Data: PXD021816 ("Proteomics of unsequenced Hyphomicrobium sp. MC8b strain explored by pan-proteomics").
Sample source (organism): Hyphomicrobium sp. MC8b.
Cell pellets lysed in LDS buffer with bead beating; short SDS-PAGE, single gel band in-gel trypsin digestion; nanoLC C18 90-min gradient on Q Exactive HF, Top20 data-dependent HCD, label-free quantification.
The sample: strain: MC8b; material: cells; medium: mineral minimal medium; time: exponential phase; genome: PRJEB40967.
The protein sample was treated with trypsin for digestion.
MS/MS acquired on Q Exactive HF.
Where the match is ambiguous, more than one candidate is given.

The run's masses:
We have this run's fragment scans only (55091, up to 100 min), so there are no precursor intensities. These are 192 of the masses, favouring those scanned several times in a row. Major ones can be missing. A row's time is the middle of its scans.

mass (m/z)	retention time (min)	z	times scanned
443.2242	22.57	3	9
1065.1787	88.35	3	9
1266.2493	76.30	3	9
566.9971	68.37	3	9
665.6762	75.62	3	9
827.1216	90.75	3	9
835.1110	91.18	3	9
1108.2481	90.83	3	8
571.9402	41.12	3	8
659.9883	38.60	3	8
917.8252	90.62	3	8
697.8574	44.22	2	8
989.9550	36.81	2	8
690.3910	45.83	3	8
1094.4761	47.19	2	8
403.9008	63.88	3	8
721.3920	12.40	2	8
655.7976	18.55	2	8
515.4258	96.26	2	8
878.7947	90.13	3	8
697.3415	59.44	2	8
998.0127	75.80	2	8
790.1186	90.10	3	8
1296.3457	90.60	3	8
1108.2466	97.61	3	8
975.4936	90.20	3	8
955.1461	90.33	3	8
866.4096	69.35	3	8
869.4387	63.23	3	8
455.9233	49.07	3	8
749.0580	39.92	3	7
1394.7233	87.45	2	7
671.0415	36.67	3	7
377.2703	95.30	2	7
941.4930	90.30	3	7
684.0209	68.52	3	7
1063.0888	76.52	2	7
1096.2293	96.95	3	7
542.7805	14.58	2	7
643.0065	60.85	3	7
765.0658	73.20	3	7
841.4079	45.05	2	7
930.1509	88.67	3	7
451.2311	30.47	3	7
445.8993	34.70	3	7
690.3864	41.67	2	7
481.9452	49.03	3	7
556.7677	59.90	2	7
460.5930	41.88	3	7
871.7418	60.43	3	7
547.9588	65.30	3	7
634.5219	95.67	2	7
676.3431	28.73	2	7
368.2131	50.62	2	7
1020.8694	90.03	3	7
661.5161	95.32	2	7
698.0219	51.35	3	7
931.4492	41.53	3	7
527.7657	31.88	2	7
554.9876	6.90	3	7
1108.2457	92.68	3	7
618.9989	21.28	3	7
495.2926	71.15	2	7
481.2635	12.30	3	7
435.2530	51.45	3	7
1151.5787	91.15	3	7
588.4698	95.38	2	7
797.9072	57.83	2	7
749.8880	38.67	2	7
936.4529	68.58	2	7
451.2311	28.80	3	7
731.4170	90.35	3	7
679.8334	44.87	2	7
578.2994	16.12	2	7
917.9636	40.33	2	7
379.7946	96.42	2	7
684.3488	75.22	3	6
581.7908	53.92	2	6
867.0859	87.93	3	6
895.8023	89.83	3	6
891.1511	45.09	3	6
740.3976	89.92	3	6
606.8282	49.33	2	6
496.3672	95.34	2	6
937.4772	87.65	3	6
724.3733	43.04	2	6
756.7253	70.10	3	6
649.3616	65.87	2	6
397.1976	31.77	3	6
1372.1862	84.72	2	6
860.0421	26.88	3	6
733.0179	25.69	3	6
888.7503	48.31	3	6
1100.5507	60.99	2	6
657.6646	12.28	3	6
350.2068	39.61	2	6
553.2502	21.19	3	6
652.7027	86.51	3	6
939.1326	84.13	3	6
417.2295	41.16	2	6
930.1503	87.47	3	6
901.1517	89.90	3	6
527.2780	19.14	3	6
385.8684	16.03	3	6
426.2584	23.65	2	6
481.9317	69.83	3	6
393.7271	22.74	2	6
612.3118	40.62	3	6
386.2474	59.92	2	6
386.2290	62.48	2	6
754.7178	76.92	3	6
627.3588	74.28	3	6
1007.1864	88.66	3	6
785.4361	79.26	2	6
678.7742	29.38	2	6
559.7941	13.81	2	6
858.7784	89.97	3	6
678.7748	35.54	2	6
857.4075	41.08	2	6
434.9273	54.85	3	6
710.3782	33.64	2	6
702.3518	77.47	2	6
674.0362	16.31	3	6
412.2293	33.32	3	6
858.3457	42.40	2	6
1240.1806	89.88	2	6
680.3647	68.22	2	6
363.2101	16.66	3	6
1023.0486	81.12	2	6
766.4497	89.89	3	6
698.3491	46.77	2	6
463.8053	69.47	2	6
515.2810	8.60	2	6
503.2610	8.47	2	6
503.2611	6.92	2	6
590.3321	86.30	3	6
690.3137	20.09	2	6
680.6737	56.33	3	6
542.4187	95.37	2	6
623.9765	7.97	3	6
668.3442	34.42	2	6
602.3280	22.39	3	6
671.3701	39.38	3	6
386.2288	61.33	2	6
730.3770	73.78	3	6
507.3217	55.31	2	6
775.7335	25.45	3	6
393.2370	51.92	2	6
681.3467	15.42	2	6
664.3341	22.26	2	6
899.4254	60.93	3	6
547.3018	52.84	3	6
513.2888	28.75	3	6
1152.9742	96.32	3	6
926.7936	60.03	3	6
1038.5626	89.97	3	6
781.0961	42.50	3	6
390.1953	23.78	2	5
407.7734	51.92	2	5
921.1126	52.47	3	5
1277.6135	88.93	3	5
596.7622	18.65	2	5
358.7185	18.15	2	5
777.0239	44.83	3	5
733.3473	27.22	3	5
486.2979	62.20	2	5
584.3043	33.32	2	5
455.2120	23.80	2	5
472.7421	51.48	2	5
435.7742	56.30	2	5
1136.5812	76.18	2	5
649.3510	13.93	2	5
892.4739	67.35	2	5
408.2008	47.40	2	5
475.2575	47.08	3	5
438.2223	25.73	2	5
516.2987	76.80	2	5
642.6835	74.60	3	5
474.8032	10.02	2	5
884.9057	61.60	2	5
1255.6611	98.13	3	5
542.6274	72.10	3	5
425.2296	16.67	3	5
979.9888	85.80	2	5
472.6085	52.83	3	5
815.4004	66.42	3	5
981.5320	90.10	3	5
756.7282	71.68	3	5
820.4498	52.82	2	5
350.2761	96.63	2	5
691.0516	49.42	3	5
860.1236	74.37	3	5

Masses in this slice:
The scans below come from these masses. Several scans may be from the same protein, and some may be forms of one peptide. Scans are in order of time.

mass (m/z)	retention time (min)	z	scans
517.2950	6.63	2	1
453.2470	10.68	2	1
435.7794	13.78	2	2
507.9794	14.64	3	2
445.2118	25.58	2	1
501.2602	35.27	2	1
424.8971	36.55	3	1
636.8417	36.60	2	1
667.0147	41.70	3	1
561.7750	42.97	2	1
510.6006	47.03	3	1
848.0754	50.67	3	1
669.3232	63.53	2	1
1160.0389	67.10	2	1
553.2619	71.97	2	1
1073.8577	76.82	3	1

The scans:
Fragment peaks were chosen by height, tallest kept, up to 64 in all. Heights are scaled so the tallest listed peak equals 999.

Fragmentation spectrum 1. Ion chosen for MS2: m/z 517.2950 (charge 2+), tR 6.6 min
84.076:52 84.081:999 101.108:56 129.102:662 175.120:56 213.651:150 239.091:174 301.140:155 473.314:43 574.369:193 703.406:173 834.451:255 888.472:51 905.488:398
Rank 1: KAMETLKGR
Match probability: 0.99
Annotated peaks:
84.08: imm(K-NH3)
101.11: a1+
175.12: y1+
473.31: y4+
574.37: y5+
703.41: y6+
834.45: y7+
888.47: y8-NH3+
905.49: y8+

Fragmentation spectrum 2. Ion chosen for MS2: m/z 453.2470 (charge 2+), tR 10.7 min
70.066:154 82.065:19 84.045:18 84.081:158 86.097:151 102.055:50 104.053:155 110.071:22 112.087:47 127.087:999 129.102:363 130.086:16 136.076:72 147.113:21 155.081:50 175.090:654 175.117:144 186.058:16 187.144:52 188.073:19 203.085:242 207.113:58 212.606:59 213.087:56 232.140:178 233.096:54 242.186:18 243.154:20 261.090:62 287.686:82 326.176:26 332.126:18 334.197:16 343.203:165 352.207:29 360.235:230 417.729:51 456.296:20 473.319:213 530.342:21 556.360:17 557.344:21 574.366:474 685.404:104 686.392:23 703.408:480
Against scan 1, the neutral mass is about 128.10 Da lighter. Recurring here: that scan's y1+, y4+, y5+ and y6+.
Rank 1: AMETLKGR
Match probability: 0.99
Annotated peaks:
84.05: imm(E-H2O)
84.08: imm(K-NH3)
86.10: imm(L/I)
102.06: imm(E)
104.05: imm(M)
112.09: imm(R-NH3)
175.09: a2+
175.12: y1+
203.09: b2+
232.14: y2+
233.10: int. ME-CO
242.19: int. LK
261.09: int. ME
287.69: y5++
332.13: b3+
352.21: y6++
360.24: y3+
417.73: y7++
456.30: y4-NH3+
473.32: y4+
556.36: y5-H2O+
557.34: y5-NH3+
574.37: y5+
685.40: y6-H2O+
703.41: y6+

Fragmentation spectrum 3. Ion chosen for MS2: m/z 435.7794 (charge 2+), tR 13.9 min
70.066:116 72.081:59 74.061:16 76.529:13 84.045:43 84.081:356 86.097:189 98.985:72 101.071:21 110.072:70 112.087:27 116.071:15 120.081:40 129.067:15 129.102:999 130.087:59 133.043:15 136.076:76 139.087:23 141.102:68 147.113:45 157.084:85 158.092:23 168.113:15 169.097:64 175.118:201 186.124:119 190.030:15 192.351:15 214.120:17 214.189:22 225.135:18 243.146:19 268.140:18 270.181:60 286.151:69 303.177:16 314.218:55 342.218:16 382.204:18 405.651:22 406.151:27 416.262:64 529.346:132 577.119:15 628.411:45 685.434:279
Rank 1: GKGVILQR
Match probability: 0.99
Annotated peaks:
72.08: imm(V)
84.05: imm(Q-NH3)
84.08: imm(K-NH3)
86.10: imm(L/I)
101.07: imm(Q)
112.09: imm(R-NH3)
158.09: y1-NH3+
168.11: b2-H2O+
169.10: b2-NH3+
175.12: y1+
186.12: b2+
225.14: b3-H2O+
243.15: b3+
270.18: int. GVI
286.15: y2-NH3+
303.18: y2+
314.22: a4+
342.22: b4+
416.26: y3+
529.35: y4+
628.41: y5+
685.43: y6+

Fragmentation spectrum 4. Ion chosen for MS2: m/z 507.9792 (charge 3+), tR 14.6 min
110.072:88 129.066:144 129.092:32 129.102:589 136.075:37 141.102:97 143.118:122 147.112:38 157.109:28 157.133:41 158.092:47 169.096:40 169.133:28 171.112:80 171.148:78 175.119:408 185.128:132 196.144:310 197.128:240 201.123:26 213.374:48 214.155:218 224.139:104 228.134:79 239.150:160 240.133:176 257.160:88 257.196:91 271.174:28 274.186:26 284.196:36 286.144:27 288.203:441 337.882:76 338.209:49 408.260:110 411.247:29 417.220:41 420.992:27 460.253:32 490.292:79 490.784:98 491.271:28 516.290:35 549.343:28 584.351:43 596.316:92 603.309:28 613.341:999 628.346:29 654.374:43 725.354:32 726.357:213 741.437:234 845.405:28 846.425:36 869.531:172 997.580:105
Rank 1: QLLAVQKKPVNQR
Match probability: 0.99
Annotated peaks:
143.12: int. AV-CO
157.11: y1-H2O+
157.13: int. LA-CO
158.09: y1-NH3+
169.13: int. PV-CO
171.11: int. AV
175.12: y1+
185.13: int. LA
197.13: int. PV
214.16: a2+
224.14: b2-H2O+
228.13: int. VQ
257.16: int. QK
257.20: int. KK
284.20: int. LAV
338.21: b3-NH3+
408.26: b4-H2O+
417.22: y3+
490.78: y8-NH3++
516.29: y4+
584.35: y10++
596.32: y5-NH3+
613.34: y5+
741.44: y6+
869.53: y7+
997.58: y8+

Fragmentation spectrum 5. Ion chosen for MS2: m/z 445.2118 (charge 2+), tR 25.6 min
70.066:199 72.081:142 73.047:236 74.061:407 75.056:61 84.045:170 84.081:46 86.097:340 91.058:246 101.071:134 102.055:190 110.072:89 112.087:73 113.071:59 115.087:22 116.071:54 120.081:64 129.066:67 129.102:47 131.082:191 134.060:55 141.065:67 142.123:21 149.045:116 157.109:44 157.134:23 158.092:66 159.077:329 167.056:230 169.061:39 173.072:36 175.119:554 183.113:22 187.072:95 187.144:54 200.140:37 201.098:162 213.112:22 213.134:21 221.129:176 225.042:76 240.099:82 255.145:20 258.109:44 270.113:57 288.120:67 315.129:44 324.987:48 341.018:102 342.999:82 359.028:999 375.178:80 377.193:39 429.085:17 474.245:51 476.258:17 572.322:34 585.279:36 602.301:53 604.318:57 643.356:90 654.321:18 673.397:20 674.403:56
Rank 1: no reliable match

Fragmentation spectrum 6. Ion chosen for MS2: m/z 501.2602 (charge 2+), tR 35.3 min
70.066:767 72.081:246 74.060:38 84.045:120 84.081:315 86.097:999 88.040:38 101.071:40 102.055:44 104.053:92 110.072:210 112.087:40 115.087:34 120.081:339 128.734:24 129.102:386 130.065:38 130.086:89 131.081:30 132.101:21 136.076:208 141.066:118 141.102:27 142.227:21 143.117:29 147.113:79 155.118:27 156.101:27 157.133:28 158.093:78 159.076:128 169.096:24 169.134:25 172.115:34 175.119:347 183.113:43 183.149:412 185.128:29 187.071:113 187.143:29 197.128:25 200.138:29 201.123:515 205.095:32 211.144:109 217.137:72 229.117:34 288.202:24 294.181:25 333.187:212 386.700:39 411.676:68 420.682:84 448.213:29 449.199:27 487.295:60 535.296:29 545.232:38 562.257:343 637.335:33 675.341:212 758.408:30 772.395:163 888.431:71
Rank 1: none found

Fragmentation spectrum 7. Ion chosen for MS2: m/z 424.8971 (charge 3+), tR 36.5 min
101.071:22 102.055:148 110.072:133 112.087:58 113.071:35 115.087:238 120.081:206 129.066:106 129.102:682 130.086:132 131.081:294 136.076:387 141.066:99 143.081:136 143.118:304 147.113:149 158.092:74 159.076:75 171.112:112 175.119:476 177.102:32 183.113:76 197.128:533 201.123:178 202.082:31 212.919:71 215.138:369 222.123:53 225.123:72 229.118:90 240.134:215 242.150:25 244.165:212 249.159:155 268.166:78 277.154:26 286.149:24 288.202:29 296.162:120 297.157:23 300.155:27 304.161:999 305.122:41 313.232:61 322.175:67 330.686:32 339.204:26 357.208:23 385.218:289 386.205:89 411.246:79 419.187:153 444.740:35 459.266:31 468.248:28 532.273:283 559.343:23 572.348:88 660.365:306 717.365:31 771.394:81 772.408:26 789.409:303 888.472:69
Rank 1: ELAAVEKLDER
Match probability: 0.99
Annotated peaks:
102.06: a1+
112.09: imm(R-NH3)
158.09: y1-NH3+
175.12: y1+
215.14: a2+
225.12: b2-H2O+
242.15: int. AAV
286.15: y2-H2O+
296.16: b3-H2O+
300.16: int. AVE
304.16: y2+
322.18: y5-NH3++
330.69: y5++
386.21: y6-H2O++
419.19: y3+
444.74: y7++
532.27: y4+
660.37: y5+
771.39: y6-H2O+
789.41: y6+
888.47: y7+

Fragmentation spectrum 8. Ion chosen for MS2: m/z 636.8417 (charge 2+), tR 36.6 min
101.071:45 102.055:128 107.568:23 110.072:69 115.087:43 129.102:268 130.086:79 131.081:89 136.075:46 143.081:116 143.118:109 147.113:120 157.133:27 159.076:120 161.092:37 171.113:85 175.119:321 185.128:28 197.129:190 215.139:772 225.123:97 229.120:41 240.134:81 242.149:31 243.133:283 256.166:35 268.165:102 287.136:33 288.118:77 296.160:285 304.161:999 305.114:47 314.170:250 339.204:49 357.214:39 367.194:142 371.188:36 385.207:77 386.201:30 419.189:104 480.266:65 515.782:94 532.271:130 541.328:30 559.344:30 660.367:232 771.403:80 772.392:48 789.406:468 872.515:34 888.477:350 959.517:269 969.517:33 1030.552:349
Same neutral mass as scan 7, at another charge and at about the same time. The peaks in common include scan 7's y1+, y2+, y3+, y4+, y5+, y6+ and y7+.
Rank 1: ELAAVEKLDER
Match probability: 0.99
Annotated peaks:
102.06: a1+
115.09: int. AA-CO
143.08: int. AA
143.12: int. AV-CO
157.13: int. LA-CO
171.11: int. AV
175.12: y1+
185.13: int. LA
215.14: a2+
225.12: b2-H2O+
229.12: int. VE
242.15: int. AAV
243.13: b2+
256.17: int. LAA
287.14: y2-NH3+
296.16: b3-H2O+
304.16: y2+
314.17: b3+
357.21: a4+
367.19: b4-H2O+
385.21: b4+
386.20: y6-H2O++
419.19: y3+
515.78: y9++
532.27: y4+
660.37: y5+
771.40: y6-H2O+
789.41: y6+
888.48: y7+
959.52: y8+
969.52: b9+
1030.55: y9+

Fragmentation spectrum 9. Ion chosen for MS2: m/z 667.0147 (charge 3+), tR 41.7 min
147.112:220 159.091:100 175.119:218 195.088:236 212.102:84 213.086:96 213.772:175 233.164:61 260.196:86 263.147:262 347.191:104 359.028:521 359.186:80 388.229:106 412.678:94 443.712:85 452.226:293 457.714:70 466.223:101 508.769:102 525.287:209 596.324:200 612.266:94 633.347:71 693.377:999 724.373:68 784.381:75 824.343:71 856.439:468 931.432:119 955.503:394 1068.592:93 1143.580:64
Rank 1: HGFKANEFIVYPAHGVGR
Match probability: 0.99
Annotated peaks:
175.12: y1+
195.09: b2+
263.15: y5++
347.19: y7++
388.23: y4+
457.71: b8-NH3++
466.22: b8++
525.29: y5+
596.32: y6+
693.38: y7+
784.38: b7+
856.44: y8+
931.43: b8+
955.50: y9+
1068.59: y10+
1143.58: b10+

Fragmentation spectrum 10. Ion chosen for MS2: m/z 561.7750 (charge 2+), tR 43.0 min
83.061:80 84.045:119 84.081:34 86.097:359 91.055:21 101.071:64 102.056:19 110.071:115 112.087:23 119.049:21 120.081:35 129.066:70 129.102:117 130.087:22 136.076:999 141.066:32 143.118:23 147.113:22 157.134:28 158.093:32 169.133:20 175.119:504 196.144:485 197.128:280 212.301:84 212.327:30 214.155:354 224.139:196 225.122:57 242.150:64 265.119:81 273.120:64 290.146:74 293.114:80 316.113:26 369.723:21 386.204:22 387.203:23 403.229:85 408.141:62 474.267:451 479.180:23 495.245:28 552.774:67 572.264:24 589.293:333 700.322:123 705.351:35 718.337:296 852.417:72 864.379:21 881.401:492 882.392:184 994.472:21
Rank 1: QLYEDALDR
Match probability: 0.99
Annotated peaks:
84.05: imm(E-H2O)
86.10: imm(L/I)
101.07: a1+
102.06: imm(E)
112.09: imm(R-NH3)
136.08: imm(Y)
158.09: y1-NH3+
175.12: y1+
214.16: a2+
224.14: b2-H2O+
225.12: b2-NH3+
242.15: b2+
265.12: int. YE-CO
273.12: y2-NH3+
290.15: y2+
293.11: int. YE
316.11: int. EDA
386.20: y3-NH3+
387.20: b3-H2O+
403.23: y3+
408.14: int. YED
474.27: y4+
479.18: int. YEDA
552.77: prec-H2O++
572.26: y5-NH3+
589.29: y5+
700.32: y6-H2O+
718.34: y6+
864.38: y7-NH3+
881.40: y7+

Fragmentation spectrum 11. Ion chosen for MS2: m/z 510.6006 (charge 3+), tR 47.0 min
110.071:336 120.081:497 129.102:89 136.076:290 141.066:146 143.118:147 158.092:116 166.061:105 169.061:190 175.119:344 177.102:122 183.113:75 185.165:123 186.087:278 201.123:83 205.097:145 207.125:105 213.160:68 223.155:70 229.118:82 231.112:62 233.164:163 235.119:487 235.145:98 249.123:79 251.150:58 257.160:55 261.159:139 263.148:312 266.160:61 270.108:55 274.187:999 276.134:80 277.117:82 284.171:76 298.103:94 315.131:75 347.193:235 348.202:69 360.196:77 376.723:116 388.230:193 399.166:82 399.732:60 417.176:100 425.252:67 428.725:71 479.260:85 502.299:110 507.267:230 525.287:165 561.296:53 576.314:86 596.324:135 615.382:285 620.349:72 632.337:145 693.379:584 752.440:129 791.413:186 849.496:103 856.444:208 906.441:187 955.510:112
Compared with scan 9, this peptide measures about 469.24 Da lighter. The peaks in common include that scan's y4+, y5+, y5++, y6+, y7+, y7++, y8+ and y9+. Moved by the same mass: scan 9's b7+ to 315.13 (b3+ here).
Rank 1: ANEFIVYPAHGVGR
Match probability: 0.99
Annotated peaks:
110.07: imm(H)
120.08: imm(F)
136.08: imm(Y)
158.09: a2+
169.06: b2-NH3+
175.12: y1+
185.17: int. IV-CO
186.09: b2+
213.16: int. IV
233.16: int. FI-CO
249.12: int. EF-CO
261.16: int. FI
263.15: y5++
277.12: int. EF
298.10: b3-NH3+
315.13: b3+
347.19: y7++
388.23: y4+
428.73: y8++
525.29: y5+
596.32: y6+
693.38: y7+
856.44: y8+
955.51: y9+

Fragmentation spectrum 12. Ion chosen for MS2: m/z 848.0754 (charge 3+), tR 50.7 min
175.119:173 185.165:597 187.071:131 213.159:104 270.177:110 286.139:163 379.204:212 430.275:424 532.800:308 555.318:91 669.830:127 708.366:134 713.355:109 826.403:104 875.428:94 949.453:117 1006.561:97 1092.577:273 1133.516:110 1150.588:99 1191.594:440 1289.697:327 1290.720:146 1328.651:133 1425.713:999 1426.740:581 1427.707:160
Rank 1: IVGEVM[+15.9949]GDYHPHGNQAIYDALAR
Match probability: 0.90
Annotated peaks:
175.12: y1+
185.17: a2+
187.07: int. GE
213.16: b2+
270.18: b3+
286.14: int. VGE
430.28: y4+
708.37: y6+
713.36: y13++
949.45: y17++
1191.59: y11+
1328.65: y12+
1425.71: y13+

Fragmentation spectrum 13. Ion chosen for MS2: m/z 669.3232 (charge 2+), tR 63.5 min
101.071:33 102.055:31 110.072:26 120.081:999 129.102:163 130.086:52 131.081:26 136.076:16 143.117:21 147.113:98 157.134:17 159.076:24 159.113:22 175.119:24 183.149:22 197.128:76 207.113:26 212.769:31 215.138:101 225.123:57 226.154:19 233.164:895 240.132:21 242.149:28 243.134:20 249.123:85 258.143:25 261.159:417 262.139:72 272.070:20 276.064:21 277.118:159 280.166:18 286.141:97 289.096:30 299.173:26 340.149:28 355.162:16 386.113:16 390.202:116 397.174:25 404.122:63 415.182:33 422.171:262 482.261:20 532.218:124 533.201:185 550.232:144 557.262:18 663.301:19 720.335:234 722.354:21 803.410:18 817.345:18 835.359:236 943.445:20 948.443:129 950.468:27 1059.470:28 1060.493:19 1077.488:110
Rank 1: LFEIDGIQC[+57.0215]DK
Match probability: 0.99
Annotated peaks:
101.07: imm(Q)
102.06: imm(E)
120.08: imm(F)
129.10: y1-H2O+
130.09: y1-NH3+
147.11: y1+
215.14: int. EI-CO
225.12: int. EI-H2O
233.16: a2+
242.15: int. IQ
243.13: int. EI
249.12: int. FE-CO
261.16: b2+
262.14: y2+
276.06: int. C[+57.0215]D
277.12: int. FE
286.14: int. IDG
289.10: int. QC[+57.0215]
299.17: int. GIQ
390.20: b3+
404.12: int. QC[+57.0215]D
415.18: int. EIDG
422.17: y3+
532.22: y4-H2O+
533.20: y4-NH3+
550.23: y4+
720.34: y6+
817.35: y7-H2O+
835.36: y7+
948.44: y8+
1077.49: y9+

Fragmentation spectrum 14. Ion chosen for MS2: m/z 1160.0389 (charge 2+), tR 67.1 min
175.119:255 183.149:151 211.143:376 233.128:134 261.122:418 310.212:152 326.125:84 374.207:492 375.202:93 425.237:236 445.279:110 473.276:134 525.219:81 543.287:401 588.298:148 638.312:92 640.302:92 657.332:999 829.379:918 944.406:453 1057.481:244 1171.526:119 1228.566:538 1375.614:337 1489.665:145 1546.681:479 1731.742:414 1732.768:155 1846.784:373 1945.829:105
Rank 1: YPLVDGQGNFGNIDGDNPAAER
Match probability: 0.99
Annotated peaks:
175.12: y1+
183.15: int. PL-CO
211.14: int. PL
233.13: a2+
261.12: b2+
310.21: int. PLV
374.21: b3+
375.20: y3+
425.24: int. PLVD
445.28: a4+
473.28: b4+
543.29: y5+
588.30: b5+
640.30: y6-NH3+
657.33: y6+
829.38: y8+
944.41: y9+
1057.48: y10+
1171.53: y11+
1228.57: y12+
1375.61: y13+
1489.67: y14+
1546.68: y15+
1731.74: y17+
1846.78: y18+
1945.83: y19+

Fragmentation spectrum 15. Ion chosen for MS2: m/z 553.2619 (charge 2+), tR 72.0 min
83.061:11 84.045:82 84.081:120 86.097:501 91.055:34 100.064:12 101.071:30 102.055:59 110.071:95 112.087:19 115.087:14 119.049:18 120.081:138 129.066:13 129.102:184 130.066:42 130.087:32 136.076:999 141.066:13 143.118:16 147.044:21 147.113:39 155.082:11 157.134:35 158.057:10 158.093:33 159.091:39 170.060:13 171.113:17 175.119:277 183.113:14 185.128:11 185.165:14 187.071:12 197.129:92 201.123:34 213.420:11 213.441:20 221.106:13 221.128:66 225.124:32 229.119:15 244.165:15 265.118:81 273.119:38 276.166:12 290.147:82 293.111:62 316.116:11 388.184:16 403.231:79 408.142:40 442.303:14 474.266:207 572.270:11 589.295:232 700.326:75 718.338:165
Compared with scan 10, the neutral mass is about 17.03 Da lighter. Recurring here: that scan's y1+, y2+, y3+, y4+, y5+ and y6+. Shifted by that mass: scan 10's b2+ to 225.12.
Rank 1: [-17.0265]-QLYEDALDR
Match probability: 0.99
Annotated peaks:
84.05: a1+
86.10: imm(L/I)
101.07: imm(Q)
102.06: imm(E)
112.09: imm(R-NH3)
136.08: imm(Y)
157.13: int. AL-CO
158.09: y1-NH3+
175.12: y1+
185.13: int. AL
187.07: int. DA
197.13: a2+
201.12: int. LD-CO
225.12: b2+
229.12: int. LD
273.12: y2-NH3+
290.15: y2+
316.12: int. EDA
388.18: b3+
403.23: y3+
408.14: int. YED
474.27: y4+
572.27: y5-NH3+
589.30: y5+
700.33: y6-H2O+
718.34: y6+

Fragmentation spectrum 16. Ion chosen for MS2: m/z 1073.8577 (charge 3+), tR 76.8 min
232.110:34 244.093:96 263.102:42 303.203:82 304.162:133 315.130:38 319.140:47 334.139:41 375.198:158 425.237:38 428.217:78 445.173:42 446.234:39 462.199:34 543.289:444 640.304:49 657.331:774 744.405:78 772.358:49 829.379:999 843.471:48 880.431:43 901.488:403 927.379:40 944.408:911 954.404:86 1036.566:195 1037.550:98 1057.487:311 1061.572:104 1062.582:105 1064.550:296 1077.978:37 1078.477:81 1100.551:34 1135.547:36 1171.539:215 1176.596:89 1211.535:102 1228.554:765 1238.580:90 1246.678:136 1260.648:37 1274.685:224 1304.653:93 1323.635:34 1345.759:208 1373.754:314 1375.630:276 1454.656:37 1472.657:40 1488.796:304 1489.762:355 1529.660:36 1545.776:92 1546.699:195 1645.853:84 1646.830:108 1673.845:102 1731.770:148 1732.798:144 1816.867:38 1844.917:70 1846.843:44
Relative to scan 14, the neutral mass is about 900.49 Da heavier. The peaks in common include scan 14's y8+, y9+, y10+, y11+, y12+, y13+, y15+ and y17+. Shifted by that mass: that scan's b3+ to 1274.69 (b11+ here), b4+ to 1373.75 (b12+ here), b5+ to 1488.80 (b13+ here).
Rank 1: LAQDFAVRYPLVDGQGNFGNIDGDNPAAER
Match probability: 0.99
Annotated peaks:
244.09: int. QD
263.10: int. DF
304.16: y2+
315.13: int. AQD
319.14: int. GNF
334.14: int. DFA
375.20: y3+
425.24: int. PLVD
428.22: b4+
446.23: y4+
462.20: int. AQDF
543.29: y5+
640.30: y6-NH3+
657.33: y6+
772.36: y7+
829.38: y8+
901.49: b8+
927.38: y9-NH3+
944.41: y9+
1057.49: y10+
1064.55: b9+
1171.54: y11+
1211.54: y12-NH3+
1228.55: y12+
1274.69: b11+
1345.76: a12+
1373.75: b12+
1375.63: y13+
1472.66: y14-NH3+
1488.80: b13+
1529.66: y15-NH3+
1546.70: y15+
1673.85: b15+
1731.77: y17+
1844.92: b17+

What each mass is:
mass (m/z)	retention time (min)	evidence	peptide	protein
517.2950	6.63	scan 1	KAMETLKGR	CarD family transcriptional regulator (N0B8U9)
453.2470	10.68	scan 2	AMETLKGR	CarD family transcriptional regulator (N0B8U9)
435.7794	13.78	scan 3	GKGVILQR	parC
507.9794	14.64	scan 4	QLLAVQKKPVNQR	CarD family transcriptional regulator (N0B8U9)
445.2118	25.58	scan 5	unassigned	-
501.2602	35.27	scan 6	unassigned	-
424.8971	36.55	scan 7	ELAAVEKLDER	CarD family transcriptional regulator (N0B8U9)
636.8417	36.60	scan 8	ELAAVEKLDER	CarD family transcriptional regulator (N0B8U9)
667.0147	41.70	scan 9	HGFKANEFIVYPAHGVGR	CarD family transcriptional regulator (N0B8U9)
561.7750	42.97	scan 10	QLYEDALDR	CarD family transcriptional regulator (N0B8U9)
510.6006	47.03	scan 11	ANEFIVYPAHGVGR	CarD family transcriptional regulator (N0B8U9)
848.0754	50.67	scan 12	IVGEVM[+15.9949]GDYHPHGNQAIYDALAR	parC
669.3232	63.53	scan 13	LFEIDGIQC[+57.0215]DK	Tat (Twin-arginine translocation) pathway signal sequence (A0A1I7NM33)
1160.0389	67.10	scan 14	YPLVDGQGNFGNIDGDNPAAER	parC
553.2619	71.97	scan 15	[-17.0265]-QLYEDALDR	CarD family transcriptional regulator (N0B8U9)
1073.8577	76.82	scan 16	LAQDFAVRYPLVDGQGNFGNIDGDNPAAER	parC

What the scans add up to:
- Scans 1, 2, 4, 7, 8, 9, 10, 11 and 15: 7 peptides of CarD family transcriptional regulator (HYPDE_38968, N0B8U9, Hyphomicrobium denitrificans). These scans cover residues 179-209, 260-268, 317-325 and 329-339 of its 368 residues.
- Scans 3, 12, 14 and 16: 4 peptides of DNA topoisomerase 4 subunit A (parC, N0B3S7, Hyphomicrobium denitrificans). These scans cover residues 74-126 and 679-686 of its 749 residues.